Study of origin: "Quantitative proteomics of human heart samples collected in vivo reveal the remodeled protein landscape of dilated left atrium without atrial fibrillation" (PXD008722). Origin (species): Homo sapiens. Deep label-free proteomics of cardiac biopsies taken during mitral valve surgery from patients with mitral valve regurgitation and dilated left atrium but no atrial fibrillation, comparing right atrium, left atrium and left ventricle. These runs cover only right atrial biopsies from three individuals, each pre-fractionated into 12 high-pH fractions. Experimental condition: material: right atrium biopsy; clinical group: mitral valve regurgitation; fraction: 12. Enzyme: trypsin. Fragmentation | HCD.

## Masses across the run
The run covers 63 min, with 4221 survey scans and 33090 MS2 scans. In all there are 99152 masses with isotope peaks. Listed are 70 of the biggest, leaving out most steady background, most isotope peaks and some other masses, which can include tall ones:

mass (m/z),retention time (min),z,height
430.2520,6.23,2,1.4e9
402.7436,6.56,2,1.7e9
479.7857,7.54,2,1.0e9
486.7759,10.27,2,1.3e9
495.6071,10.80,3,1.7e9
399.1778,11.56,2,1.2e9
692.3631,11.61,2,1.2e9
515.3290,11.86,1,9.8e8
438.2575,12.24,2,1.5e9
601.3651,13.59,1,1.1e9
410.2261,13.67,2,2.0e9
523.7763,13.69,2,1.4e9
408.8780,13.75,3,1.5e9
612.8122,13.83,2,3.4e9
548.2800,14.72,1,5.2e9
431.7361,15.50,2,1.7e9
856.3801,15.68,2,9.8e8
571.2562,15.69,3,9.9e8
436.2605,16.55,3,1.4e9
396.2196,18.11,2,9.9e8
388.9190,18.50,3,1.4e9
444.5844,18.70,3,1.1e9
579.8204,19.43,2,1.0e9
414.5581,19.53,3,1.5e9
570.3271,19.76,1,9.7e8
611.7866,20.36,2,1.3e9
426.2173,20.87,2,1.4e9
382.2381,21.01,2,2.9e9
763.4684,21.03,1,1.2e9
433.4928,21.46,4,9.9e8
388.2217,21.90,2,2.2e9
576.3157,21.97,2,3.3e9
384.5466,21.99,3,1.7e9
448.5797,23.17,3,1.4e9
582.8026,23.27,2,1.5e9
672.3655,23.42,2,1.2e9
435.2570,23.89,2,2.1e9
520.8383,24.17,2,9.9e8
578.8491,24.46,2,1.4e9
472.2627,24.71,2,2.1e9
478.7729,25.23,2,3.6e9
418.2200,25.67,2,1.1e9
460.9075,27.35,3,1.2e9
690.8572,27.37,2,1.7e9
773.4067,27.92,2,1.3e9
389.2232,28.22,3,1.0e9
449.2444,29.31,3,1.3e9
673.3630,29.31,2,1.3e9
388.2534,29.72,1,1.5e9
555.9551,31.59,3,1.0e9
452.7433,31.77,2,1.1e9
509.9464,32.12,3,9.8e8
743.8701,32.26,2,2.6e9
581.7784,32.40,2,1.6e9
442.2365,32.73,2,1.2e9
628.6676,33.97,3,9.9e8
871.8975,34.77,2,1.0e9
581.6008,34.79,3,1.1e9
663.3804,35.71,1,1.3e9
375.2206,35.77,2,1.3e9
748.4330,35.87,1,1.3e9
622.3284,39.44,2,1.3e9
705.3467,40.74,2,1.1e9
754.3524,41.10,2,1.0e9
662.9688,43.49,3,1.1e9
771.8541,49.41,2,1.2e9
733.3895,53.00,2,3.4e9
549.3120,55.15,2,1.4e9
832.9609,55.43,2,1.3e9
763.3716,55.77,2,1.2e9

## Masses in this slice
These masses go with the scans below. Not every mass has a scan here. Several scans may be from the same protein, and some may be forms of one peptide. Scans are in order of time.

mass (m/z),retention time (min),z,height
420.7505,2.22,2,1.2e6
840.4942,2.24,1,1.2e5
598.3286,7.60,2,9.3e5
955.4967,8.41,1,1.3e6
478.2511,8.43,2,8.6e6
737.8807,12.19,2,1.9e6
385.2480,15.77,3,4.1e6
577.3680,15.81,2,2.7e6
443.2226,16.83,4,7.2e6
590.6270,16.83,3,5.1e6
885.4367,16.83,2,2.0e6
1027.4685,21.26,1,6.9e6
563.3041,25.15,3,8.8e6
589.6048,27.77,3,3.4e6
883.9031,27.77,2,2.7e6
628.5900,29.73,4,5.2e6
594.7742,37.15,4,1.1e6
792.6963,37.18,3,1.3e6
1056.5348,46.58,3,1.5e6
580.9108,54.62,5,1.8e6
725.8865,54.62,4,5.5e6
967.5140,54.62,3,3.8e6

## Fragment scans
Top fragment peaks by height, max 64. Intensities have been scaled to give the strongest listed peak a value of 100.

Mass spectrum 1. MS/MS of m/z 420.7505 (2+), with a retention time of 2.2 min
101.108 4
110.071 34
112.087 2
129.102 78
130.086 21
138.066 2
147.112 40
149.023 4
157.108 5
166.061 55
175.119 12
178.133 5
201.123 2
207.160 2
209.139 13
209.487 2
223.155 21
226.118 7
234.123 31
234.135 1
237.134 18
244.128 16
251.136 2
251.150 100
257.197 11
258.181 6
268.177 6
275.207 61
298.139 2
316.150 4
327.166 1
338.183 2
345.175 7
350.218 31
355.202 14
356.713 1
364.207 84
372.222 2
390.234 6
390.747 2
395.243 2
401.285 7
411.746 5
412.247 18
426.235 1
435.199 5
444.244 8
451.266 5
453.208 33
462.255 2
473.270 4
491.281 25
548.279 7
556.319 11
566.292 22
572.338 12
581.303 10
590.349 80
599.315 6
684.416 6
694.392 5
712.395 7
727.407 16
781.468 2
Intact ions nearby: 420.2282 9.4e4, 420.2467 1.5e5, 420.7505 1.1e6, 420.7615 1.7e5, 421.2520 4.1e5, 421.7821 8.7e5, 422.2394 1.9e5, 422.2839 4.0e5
Call: IHVTDKK
Chance of being right: 99%
Marked peaks: 251.150 [b2]; 364.207 [y6²⁺]; 590.349 [y5]; 129.102 [y1-H2O]; 275.207 [y2]; 147.112 [y1]; 110.071 [immonium H]; 453.208 [HVTD internal]; 350.218 [b3]; 491.281 [y4]; 566.292 [b5]; 223.155 [a2]; 130.086 [y1-NH3]; 237.134 [HV internal]; 244.128 [DK internal]; 727.407 [y6]; 355.202 [y6-H2O²⁺]; 209.139 [HV-CO internal]; 572.338 [y5-H2O]; 257.197 [y2-H2O]; 444.244 [VTDK internal]; 345.175 [TDK internal]; 548.279 [b5-H2O]; 258.181 [y2-NH3]; 390.234 [y3]; 694.392 [b6]; 451.266 [b4]; 411.746 [p-H2O²⁺]; 473.270 [y4-H2O]; 101.108 [immonium K]; 316.150 [VTD internal]; 298.139 [VTD-H2O internal]; 338.183 [HVT internal]; 372.222 [y3-H2O]; 201.123 [VT internal]; 327.166 [TDK-H2O internal]

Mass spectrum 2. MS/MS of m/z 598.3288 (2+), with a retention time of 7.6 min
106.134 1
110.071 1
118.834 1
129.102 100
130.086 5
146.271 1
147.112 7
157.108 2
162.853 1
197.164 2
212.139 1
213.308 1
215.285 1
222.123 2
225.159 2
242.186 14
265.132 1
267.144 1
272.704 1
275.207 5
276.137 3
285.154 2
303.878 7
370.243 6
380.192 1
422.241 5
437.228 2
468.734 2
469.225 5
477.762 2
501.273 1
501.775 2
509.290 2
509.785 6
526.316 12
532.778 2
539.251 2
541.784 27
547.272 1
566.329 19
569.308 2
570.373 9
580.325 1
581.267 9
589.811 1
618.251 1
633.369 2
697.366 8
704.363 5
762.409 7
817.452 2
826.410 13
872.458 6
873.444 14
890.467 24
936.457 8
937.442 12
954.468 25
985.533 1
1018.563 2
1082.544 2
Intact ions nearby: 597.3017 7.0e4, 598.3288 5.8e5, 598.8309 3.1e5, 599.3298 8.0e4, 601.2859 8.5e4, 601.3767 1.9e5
Call: IKQEQFM[Oxidation]KK
Chance of being right: 99%
Marked peaks: 129.102 [y1-H2O]; 541.784 [y8²⁺]; 954.468 [y7]; 890.467 [y7-CH4SO]; 566.329 [p-CH4SO²⁺]; 242.186 [b2]; 826.410 [y6]; 937.442 [y7-NH3]; 936.457 [y7-H2O]; 697.366 [y5]; 147.112 [y1]; 762.409 [y6-CH4SO]; 370.243 [b3]; 509.785 [y8-CH4SO²⁺]; 130.086 [y1-NH3]; 469.225 [y7-NH3²⁺]; 275.207 [y2]; 422.241 [y3]; 569.308 [y4]; 468.734 [y7-H2O²⁺]; 225.159 [b2-NH3]; 532.778 [y8-H2O²⁺]; 1018.563 [y8-CH4SO]; 285.154 [y4²⁺]; 633.369 [y5-CH4SO]; 589.811 [p-NH3²⁺]

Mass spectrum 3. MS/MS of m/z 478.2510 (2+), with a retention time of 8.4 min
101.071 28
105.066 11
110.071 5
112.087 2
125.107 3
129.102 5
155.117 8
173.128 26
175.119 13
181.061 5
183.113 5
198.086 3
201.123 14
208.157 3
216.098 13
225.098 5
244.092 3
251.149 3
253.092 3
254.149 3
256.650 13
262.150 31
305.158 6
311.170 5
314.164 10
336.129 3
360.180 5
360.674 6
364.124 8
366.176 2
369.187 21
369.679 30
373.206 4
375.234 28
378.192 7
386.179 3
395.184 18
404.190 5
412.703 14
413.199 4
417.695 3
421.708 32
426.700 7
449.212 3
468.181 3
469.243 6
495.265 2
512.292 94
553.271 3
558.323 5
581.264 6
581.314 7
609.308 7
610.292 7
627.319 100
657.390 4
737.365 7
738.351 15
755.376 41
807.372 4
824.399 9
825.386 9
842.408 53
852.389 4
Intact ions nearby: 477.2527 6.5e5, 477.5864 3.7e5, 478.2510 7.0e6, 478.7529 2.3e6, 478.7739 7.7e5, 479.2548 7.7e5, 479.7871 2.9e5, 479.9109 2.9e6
Call: LSQN[Deamidated]HISR
Chance of being right: 99%
Marked peaks: 627.319 [y5]; 512.292 [y4]; 842.408 [y7]; 755.376 [y6]; 421.708 [y7²⁺]; 262.150 [y2]; 369.679 [y6-NH3²⁺]; 375.234 [y3]; 101.071 [immonium Q]; 173.128 [a2]; 369.187 [y6-H2O²⁺]; 738.351 [y6-NH3]; 201.123 [b2]; 412.703 [y7-H2O²⁺]; 256.650 [y4²⁺]; 216.098 [SQ internal]; 175.119 [y1]; 314.164 [y5²⁺]; 824.399 [y7-H2O]; 825.386 [y7-NH3]; 609.308 [y5-H2O]; 378.192 [y6²⁺]; 737.365 [y6-H2O]; 610.292 [y5-NH3]; 305.158 [y5-H2O²⁺]; 469.243 [p-H2O²⁺]; 581.264 [b5]; 183.113 [b2-H2O]; 225.098 [N[Deamidated]H-CO internal]; 110.071 [immonium H]; 311.170 [b3-H2O]; 413.199 [y7-NH3²⁺]; 468.181 [SQN[Deamidated]H internal]; 253.092 [N[Deamidated]H internal]; 251.149 [HI internal]; 553.271 [a5]; 198.086 [SQ-H2O internal]; 244.092 [QN[Deamidated] internal]; 112.087 [immonium R-NH3]; 495.265 [y4-NH3]; 366.176 [N[Deamidated]HI internal]

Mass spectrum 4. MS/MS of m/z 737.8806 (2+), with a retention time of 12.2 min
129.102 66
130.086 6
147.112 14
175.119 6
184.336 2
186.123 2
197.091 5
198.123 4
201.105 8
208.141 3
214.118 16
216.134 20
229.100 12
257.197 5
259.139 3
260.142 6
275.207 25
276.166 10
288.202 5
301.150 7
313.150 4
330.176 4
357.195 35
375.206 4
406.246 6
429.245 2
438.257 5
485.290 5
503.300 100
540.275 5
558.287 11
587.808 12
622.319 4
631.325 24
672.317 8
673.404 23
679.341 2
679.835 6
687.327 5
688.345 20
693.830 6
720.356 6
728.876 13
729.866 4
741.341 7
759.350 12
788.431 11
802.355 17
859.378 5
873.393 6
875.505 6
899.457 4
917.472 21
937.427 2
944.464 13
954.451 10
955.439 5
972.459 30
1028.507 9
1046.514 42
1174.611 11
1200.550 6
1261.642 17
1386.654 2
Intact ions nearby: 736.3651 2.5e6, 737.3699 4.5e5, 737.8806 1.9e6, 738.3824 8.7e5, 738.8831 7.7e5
Call: VNSKEEN[Deamidated]GIPMKK
Chance of being right: 99%
Marked peaks: 503.300 [y4]; 129.102 [y1-H2O]; 1046.514 [y9]; 357.195 [PMK internal]; 972.459 [b9]; 275.207 [y2]; 631.325 [y11²⁺]; 673.404 [y6]; 917.472 [y8]; 216.134 [SK internal]; 688.345 [y12²⁺]; 1261.642 [y11]; 802.355 [b7]; 214.118 [b2]; 147.112 [y1]; 944.464 [a9]; 728.876 [p-H2O²⁺]; 587.808 [y10²⁺]; 229.100 [PM internal]; 788.431 [y7]; 558.287 [b5]; 1174.611 [y10]; 954.451 [b9-H2O]; 1028.507 [y9-H2O]; 201.105 [PM-CO internal]; 301.150 [b3]; 260.142 [MK internal]; 406.246 [y3]; 1200.550 [b11]; 679.835 [y12-NH3²⁺]; 130.086 [y1-NH3]; 955.439 [b9-NH3]; 485.290 [y4-H2O]; 687.327 [b6]; 859.378 [b8]; 540.275 [b5-H2O]; 257.197 [y2-H2O]; 197.091 [b2-NH3]; 622.319 [y11-H2O²⁺]; 899.457 [y8-H2O]; 330.176 [NSK internal]; 198.123 [SK-H2O internal]; 679.341 [y12-H2O²⁺]; 429.245 [b4]; 186.123 [a2]

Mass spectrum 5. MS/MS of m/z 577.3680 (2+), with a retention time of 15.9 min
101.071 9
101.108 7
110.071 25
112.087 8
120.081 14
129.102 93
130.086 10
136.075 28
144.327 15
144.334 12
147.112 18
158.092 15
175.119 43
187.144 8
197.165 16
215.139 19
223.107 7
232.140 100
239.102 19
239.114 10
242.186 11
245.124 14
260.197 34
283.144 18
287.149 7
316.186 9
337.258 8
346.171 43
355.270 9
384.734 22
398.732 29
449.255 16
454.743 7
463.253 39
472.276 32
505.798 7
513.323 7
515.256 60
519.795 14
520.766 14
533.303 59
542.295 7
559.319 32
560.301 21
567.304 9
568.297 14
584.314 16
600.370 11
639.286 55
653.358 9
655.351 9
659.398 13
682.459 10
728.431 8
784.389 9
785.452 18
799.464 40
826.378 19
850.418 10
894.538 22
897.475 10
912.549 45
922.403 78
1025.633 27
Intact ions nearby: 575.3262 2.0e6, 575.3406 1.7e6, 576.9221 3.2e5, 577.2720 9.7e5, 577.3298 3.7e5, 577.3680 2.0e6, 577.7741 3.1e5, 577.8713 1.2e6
Call: KLIAQKPDLK
Chance of being right: 99%
Marked peaks: 129.102 [y1-H2O]; 912.549 [y8]; 799.464 [y7]; 260.197 [y2]; 472.276 [y4]; 1025.633 [y9]; 894.538 [b8]; 147.112 [y1]; 600.370 [y5]; 242.186 [b2]; 130.086 [y1-NH3]; 682.459 [b6]; 355.270 [b3]; 101.071 [immonium Q]; 337.258 [b3-H2O]; 728.431 [y6]; 513.323 [y9²⁺]; 101.108 [a1]

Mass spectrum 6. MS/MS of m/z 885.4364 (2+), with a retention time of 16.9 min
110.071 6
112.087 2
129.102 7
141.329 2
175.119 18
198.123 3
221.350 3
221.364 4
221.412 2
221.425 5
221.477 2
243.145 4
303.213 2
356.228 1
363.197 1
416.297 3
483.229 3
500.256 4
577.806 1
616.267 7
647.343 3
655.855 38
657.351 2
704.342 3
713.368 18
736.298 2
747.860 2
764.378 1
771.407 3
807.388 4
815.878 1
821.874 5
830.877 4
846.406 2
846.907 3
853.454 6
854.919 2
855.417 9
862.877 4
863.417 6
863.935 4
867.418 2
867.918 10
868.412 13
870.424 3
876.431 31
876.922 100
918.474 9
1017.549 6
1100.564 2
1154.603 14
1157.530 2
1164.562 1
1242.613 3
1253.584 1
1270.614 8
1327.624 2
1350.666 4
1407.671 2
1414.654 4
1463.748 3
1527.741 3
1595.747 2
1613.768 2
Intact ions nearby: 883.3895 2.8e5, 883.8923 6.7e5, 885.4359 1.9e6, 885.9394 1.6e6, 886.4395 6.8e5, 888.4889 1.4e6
Call: NTEDRHVFSAIHSTR
Chance of being right: 99%
Marked peaks: 876.922 [p-NH3²⁺]; 655.855 [y11²⁺]; 876.431 [p-H2O²⁺]; 175.119 [y1]; 713.368 [y12²⁺]; 1154.603 [y10]; 918.474 [y8]; 1270.614 [b11]; 616.267 [b5]; 110.071 [immonium H]; 1017.549 [y9]; 500.256 [y4]; 1242.613 [a11]; 704.342 [b12²⁺]; 647.343 [y11-NH3²⁺]; 483.229 [y4-NH3]; 771.407 [y7]; 1157.530 [b10]; 1595.747 [b14]; 736.298 [b6-NH3]; 747.860 [b13²⁺]; 112.087 [immonium R-NH3]; 1407.671 [b12]; 363.197 [y3]; 1253.584 [b11-NH3]; 577.806 [y10²⁺]

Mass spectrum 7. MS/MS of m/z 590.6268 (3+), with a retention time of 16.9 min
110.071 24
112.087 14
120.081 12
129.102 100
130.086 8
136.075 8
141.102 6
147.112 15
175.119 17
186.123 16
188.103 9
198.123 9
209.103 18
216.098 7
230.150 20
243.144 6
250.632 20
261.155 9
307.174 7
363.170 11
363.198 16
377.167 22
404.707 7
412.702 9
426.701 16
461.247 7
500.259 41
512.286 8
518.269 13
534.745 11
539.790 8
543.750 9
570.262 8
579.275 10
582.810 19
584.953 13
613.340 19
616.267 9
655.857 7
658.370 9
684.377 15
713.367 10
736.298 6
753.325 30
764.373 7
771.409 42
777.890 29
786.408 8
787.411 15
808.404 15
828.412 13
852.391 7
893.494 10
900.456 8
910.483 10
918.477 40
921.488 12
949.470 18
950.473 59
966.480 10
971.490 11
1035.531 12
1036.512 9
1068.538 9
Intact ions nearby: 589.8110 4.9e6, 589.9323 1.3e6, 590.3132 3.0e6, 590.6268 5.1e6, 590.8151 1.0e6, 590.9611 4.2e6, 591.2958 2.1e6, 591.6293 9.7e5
Same neutral mass as scan 6, at another charge and at about the same time. Recurring here: scan 6's b5, y1, y3, y4, y7, y8, y11²⁺ and y12²⁺.
Call: NTEDRHVFSAIHSTR
Chance of being right: 99%
Marked peaks: 771.409 [y7]; 500.259 [y4]; 918.477 [y8]; 753.325 [b6]; 777.890 [y13²⁺]; 110.071 [immonium H]; 377.167 [b6²⁺]; 250.632 [y4²⁺]; 613.340 [y5]; 175.119 [y1]; 426.701 [b7²⁺]; 363.198 [y3]; 684.377 [y6]; 112.087 [immonium R-NH3]; 584.953 [p-NH3³⁺]; 828.412 [y14²⁺]; 120.081 [immonium F]; 534.745 [b9-H2O²⁺]; 579.275 [b10²⁺]; 713.367 [y12²⁺]; 543.750 [b9²⁺]; 616.267 [b5]; 188.103 [a2]; 570.262 [b10-H2O²⁺]; 852.391 [b7]; 655.857 [y11²⁺]; 307.174 [y5²⁺]; 216.098 [b2]; 736.298 [b6-NH3]

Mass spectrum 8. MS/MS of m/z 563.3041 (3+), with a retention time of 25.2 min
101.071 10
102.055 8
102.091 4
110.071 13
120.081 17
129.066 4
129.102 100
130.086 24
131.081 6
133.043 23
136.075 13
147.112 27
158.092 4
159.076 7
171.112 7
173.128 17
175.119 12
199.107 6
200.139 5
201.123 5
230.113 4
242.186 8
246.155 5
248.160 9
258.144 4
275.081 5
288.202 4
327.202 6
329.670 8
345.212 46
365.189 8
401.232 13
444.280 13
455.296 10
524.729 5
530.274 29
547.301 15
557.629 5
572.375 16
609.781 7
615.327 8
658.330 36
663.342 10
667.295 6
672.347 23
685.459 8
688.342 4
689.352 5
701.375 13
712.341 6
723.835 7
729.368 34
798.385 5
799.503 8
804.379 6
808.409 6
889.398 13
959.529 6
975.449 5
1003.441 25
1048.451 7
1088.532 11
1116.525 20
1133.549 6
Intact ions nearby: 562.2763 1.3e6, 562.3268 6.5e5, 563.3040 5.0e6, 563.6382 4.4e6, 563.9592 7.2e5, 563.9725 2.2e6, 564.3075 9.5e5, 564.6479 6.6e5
Call: RLMEQAC[Carbamidomethyl]NIKVPTK
Chance of being right: 99%
Marked peaks: 129.102 [y1-H2O]; 345.212 [y3]; 658.330 [b5]; 729.368 [b6]; 530.274 [b4]; 147.112 [y1]; 1003.441 [b8]; 130.086 [y1-NH3]; 133.043 [immonium C(cam)]; 672.347 [b11²⁺]; 1116.525 [b9]; 572.375 [y5]; 444.280 [y4]; 701.375 [a6]; 889.398 [b7]; 401.232 [b3]; 1088.532 [a9]; 101.071 [immonium Q]; 663.342 [b11-H2O²⁺]; 455.296 [NIKV internal]; 248.160 [y2]; 799.503 [y7]; 685.459 [y6]; 242.186 [IK internal]; 365.189 [b6²⁺]; 329.670 [b5²⁺]; 102.055 [immonium E]; 171.112 [PT-CO internal]; 199.107 [PT internal]; 959.529 [y8]; 327.202 [y3-H2O]; 712.341 [b6-NH3]; 275.081 [C[Carbamidomethyl]N internal]; 557.629 [p-NH3³⁺]; 975.449 [a8]

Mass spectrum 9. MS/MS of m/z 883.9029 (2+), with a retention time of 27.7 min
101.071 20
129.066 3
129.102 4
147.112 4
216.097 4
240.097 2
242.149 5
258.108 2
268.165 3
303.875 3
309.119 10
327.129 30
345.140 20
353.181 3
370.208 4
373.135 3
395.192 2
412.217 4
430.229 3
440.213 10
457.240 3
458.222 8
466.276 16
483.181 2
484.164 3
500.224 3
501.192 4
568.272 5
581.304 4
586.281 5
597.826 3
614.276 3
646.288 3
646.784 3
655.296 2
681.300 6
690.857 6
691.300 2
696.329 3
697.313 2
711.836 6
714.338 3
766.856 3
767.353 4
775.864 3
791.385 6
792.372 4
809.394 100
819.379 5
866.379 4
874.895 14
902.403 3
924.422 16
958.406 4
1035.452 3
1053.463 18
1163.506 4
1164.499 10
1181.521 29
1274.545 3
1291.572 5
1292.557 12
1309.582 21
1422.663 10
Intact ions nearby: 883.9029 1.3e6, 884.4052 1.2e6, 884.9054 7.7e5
Call: ESQLQQEDPMDRYK
Chance of being right: 99%
Marked peaks: 809.394 [y6]; 327.129 [b3-H2O]; 1181.521 [y9]; 1309.582 [y10]; 101.071 [immonium Q]; 345.140 [b3]; 1053.463 [y8]; 924.422 [y7]; 466.276 [y3]; 874.895 [p-H2O²⁺]; 1292.557 [y10-NH3]; 440.213 [b4-H2O]; 1164.499 [y9-NH3]; 1422.663 [y11]; 458.222 [b4]; 711.836 [y11²⁺]; 791.385 [y6-H2O]; 1291.572 [y10-H2O]; 242.149 [QL internal]; 586.281 [b5]; 568.272 [b5-H2O]; 819.379 [y13²⁺]; 1163.506 [y9-H2O]; 216.097 [SQ internal]; 581.304 [y4]; 958.406 [b8]; 129.102 [y1-H2O]; 767.353 [y12-NH3²⁺]; 501.192 [QQED internal]; 147.112 [y1]; 792.372 [y6-NH3]; 370.208 [QLQ internal]; 696.329 [b6-H2O]; 646.784 [y10-NH3²⁺]; 646.288 [y10-H2O²⁺]; 430.229 [a4]; 1035.452 [y8-H2O]; 775.864 [y12²⁺]; 714.338 [b6]; 457.240 [SQLQ internal]; 500.224 [PMDR internal]; 373.135 [QED internal]; 766.856 [y12-H2O²⁺]; 240.097 [QE-H2O internal]; 655.296 [y10²⁺]; 258.108 [QE internal]; 697.313 [b6-NH3]

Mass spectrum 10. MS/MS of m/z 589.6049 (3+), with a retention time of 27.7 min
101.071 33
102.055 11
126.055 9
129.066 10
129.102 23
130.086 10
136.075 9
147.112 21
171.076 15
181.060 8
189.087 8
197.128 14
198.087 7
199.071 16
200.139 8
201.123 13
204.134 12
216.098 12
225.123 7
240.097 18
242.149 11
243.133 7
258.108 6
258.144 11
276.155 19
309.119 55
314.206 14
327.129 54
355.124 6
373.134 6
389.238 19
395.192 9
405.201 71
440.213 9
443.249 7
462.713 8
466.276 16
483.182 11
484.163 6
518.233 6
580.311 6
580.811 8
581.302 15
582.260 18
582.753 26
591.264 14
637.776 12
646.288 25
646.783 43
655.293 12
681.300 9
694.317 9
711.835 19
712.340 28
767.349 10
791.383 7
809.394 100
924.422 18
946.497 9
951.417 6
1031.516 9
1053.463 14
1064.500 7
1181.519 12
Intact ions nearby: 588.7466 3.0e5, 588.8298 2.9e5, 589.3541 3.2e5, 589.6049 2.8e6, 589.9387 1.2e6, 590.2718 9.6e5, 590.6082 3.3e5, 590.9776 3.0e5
The same neutral mass as scan 9, at another charge and at about the same time. Shared peaks include scan 9's y3, y4, y6, y7, y8, y9, y10²⁺ and y11²⁺.
Call: ESQLQQEDPMDRYK
Chance of being right: 99%
Marked peaks: 809.394 [y6]; 405.201 [y6²⁺]; 327.129 [b3-H2O]; 646.783 [y10-NH3²⁺]; 101.071 [immonium Q]; 712.340 [y5]; 582.753 [y9-NH3²⁺]; 646.288 [y10-H2O²⁺]; 129.102 [y1-H2O]; 147.112 [y1]; 711.835 [y11²⁺]; 924.422 [y7]; 582.260 [y9-H2O²⁺]; 240.097 [QE-H2O internal]; 466.276 [y3]; 199.071 [b2-H2O]; 581.302 [y4]; 1053.463 [y8]; 591.264 [y9²⁺]; 216.098 [SQ internal]; 1181.519 [y9]; 655.293 [y10²⁺]; 102.055 [a1]; 242.149 [QL internal]; 767.349 [y12-NH3²⁺]; 130.086 [y1-NH3]; 136.075 [immonium Y]; 440.213 [b4-H2O]; 462.713 [y7²⁺]; 189.087 [a2]; 198.087 [SQ-H2O internal]; 791.383 [y6-H2O]; 355.124 [QED-H2O internal]; 373.134 [QED internal]; 518.233 [y8-H2O²⁺]; 258.108 [QE internal]

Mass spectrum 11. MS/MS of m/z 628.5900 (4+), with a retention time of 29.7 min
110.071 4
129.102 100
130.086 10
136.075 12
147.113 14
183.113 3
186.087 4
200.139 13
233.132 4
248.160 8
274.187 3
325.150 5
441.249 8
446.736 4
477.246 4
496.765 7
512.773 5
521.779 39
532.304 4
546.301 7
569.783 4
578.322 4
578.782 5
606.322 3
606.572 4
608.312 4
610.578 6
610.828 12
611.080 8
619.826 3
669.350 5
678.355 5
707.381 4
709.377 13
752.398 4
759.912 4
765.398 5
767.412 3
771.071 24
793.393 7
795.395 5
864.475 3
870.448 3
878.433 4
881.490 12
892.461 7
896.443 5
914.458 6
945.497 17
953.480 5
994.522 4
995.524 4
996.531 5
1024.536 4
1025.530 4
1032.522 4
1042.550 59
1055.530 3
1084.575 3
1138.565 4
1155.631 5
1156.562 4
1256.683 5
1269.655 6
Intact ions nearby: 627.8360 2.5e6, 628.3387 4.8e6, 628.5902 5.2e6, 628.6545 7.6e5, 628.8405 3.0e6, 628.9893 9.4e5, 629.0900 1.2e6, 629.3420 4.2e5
Call: unidentified

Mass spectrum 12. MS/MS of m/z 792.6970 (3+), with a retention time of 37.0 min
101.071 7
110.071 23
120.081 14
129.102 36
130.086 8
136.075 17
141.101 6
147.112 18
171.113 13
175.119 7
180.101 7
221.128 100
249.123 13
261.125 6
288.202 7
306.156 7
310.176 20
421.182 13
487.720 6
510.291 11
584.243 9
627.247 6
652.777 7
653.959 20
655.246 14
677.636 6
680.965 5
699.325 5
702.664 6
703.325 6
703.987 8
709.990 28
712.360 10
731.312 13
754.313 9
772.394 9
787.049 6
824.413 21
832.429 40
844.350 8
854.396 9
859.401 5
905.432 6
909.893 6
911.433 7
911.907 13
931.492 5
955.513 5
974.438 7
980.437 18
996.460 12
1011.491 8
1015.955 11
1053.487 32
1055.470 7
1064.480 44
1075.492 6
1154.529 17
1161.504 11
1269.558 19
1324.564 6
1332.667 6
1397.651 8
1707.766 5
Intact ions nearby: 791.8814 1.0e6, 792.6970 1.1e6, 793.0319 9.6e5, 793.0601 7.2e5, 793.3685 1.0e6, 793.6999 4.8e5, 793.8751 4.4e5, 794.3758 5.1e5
Call: TFPAHDYFKDTGGDGQESLYK
Chance of being right: 99%
Marked peaks: 221.128 [a2]; 1064.480 [y19²⁺]; 129.102 [y1-H2O]; 1053.487 [y10]; 709.990 [y19³⁺]; 110.071 [immonium H]; 824.413 [y7]; 310.176 [y2]; 1269.558 [y12]; 980.437 [y17²⁺]; 147.112 [y1]; 1154.529 [y11]; 136.075 [immonium Y]; 120.081 [immonium F]; 249.123 [b2]; 421.182 [PAHD internal]; 731.312 [PAHDYF internal]; 911.907 [y16²⁺]; 996.460 [y9]; 510.291 [y4]; 1015.955 [y18²⁺]; 854.396 [y15²⁺]; 584.243 [PAHDY internal]; 1397.651 [y13]; 130.086 [y1-NH3]; 306.156 [PAH internal]; 101.071 [immonium Q]; 1055.470 [y19-H2O²⁺]; 677.636 [y18³⁺]; 699.325 [y13²⁺]

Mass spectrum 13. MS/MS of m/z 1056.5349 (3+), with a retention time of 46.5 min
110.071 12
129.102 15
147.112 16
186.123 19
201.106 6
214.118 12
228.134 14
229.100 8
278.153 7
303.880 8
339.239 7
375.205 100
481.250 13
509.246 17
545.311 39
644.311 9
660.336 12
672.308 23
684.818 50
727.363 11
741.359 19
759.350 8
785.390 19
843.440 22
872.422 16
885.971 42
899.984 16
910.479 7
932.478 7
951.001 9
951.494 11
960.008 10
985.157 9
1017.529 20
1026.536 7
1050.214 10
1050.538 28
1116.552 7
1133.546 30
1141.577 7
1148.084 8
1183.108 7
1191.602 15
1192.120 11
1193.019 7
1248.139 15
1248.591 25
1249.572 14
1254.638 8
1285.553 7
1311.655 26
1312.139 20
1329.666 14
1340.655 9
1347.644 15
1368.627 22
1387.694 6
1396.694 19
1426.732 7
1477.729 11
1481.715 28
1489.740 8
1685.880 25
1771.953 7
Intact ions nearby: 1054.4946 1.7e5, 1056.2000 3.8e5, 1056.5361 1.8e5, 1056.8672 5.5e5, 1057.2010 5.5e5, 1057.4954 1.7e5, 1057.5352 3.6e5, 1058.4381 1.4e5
Call: NVTGHYISPFHDIPLKVNSKEEN[Deamidated]GIPMK via the M+2 peak
Chance of being right: 90%
Marked peaks: 375.205 [y3]; 684.818 [b12²⁺]; 545.311 [y5]; 1133.546 [y10]; 1481.715 [b13]; 672.308 [b6]; 1368.627 [b12]; 186.123 [a2]; 741.359 [b13²⁺]; 785.390 [b7]; 509.246 [b5]; 872.422 [b8]; 147.112 [y1]; 129.102 [y1-H2O]; 481.250 [a5]; 660.336 [y6]; 214.118 [b2]; 110.071 [immonium H]; 951.494 [b17-NH3²⁺]; 960.008 [b17²⁺]; 644.311 [a6]; 951.001 [b17-H2O²⁺]; 229.100 [PM internal]; 910.479 [b16²⁺]; 278.153 [y2]; 339.239 [PLK internal]; 1116.552 [b10]; 201.106 [PM-CO internal]; 1387.694 [b25-NH3²⁺]

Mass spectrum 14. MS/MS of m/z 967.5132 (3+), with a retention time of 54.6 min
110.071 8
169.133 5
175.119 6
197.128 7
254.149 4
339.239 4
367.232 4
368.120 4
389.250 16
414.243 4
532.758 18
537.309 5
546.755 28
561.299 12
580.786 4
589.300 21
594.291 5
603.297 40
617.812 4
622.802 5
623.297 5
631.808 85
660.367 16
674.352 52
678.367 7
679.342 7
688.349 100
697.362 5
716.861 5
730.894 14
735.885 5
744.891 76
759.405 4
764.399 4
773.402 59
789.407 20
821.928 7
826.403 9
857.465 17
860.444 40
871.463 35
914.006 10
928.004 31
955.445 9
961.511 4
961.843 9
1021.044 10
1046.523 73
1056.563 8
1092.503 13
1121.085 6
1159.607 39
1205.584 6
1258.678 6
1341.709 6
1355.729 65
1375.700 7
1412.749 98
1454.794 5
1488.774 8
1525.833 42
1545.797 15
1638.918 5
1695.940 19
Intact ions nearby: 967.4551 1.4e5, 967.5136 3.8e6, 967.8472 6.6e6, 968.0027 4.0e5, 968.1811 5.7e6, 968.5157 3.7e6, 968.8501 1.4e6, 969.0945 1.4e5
Call: KERGPEEEHLGILGPVIWAEVGDTIR
Chance of being right: 99%
Marked peaks: 688.349 [b12²⁺]; 1412.749 [y13]; 631.808 [b11²⁺]; 744.891 [b13²⁺]; 1046.523 [y9]; 1355.729 [y12]; 773.402 [b14²⁺]; 1525.833 [y14]; 603.297 [b10²⁺]; 860.444 [y8]; 1159.607 [y10]; 871.463 [b16²⁺]; 928.004 [b17²⁺]; 546.755 [b9²⁺]; 789.407 [y7]; 1695.940 [y16]; 660.367 [y6]; 389.250 [y3]; 1545.797 [b14]; 1092.503 [b9]; 561.299 [y5]; 1021.044 [b18²⁺]; 955.445 [b8]; 961.843 [p-NH3³⁺]; 826.403 [b7]; 1488.774 [b13]; 1056.563 [b19²⁺]; 110.071 [immonium H]; 821.928 [b15²⁺]; 1375.700 [b12]; 678.367 [y12²⁺]; 197.128 [PV internal]; 1205.584 [b10]; 1258.678 [y11]; 1121.085 [b20²⁺]; 175.119 [y1]; 169.133 [PV-CO internal]; 594.291 [b10-H2O²⁺]; 735.885 [b13-H2O²⁺]; 1638.918 [y15]; 697.362 [b6]; 623.297 [b11-NH3²⁺]; 622.802 [b11-H2O²⁺]; 254.149 [GPV internal]; 764.399 [b14-H2O²⁺]; 367.232 [LGPV internal]; 961.511 [p-H2O³⁺]; 414.243 [b3]

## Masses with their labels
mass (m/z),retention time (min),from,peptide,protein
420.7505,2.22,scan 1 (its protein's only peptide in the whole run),IHVTDKK,STRIP1 (rests on one peptide)
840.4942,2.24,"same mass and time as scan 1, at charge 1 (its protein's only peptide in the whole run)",IHVTDKK,STRIP1 (rests on one peptide)
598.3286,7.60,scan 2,IKQEQFM[Oxidation]KK,MRPS15
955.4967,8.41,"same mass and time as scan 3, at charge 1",LSQN[Deamidated]HISR,PRELP
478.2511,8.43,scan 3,LSQN[Deamidated]HISR,PRELP
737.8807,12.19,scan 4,VNSKEEN[Deamidated]GIPMKK,PPA2
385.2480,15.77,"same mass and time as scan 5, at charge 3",KLIAQKPDLK,MAPDA
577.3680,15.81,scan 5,KLIAQKPDLK,MAPDA
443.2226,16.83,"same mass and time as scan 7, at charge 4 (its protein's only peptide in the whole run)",NTEDRHVFSAIHSTR,PHKA2 (rests on one peptide)
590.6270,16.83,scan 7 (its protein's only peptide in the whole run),NTEDRHVFSAIHSTR,PHKA2 (rests on one peptide)
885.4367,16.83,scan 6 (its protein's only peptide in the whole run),NTEDRHVFSAIHSTR,PHKA2 (rests on one peptide)
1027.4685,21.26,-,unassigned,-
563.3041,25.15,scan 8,RLMEQAC[Carbamidomethyl]NIKVPTK,RABGAP1L
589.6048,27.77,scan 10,ESQLQQEDPMDRYK,RABGAP1L
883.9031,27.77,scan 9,ESQLQQEDPMDRYK,RABGAP1L
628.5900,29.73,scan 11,unassigned,-
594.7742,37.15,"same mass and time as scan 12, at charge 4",TFPAHDYFKDTGGDGQESLYK,RABGAP1L
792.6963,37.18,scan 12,TFPAHDYFKDTGGDGQESLYK,RABGAP1L
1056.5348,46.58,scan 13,NVTGHYISPFHDIPLKVNSKEEN[Deamidated]GIPMK via the M+2 peak,PPA2
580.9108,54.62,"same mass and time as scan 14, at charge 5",KERGPEEEHLGILGPVIWAEVGDTIR,CP
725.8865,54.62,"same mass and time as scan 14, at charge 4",KERGPEEEHLGILGPVIWAEVGDTIR,CP
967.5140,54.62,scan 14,KERGPEEEHLGILGPVIWAEVGDTIR,CP

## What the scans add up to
- Scans 4 and 13: 2 peptides of Inorganic pyrophosphatase 2, mitochondrial (PPA2, Q9H2U2). These scans cover residues 54-82 of its 334 residues.
- Scans 8, 9, 10 and 12: 3 peptides of Rab GTPase-activating protein 1-like (RABGAP1L, Q5R372). These scans cover residues 585-605, 771-784 and 798-811 of its 815 residues.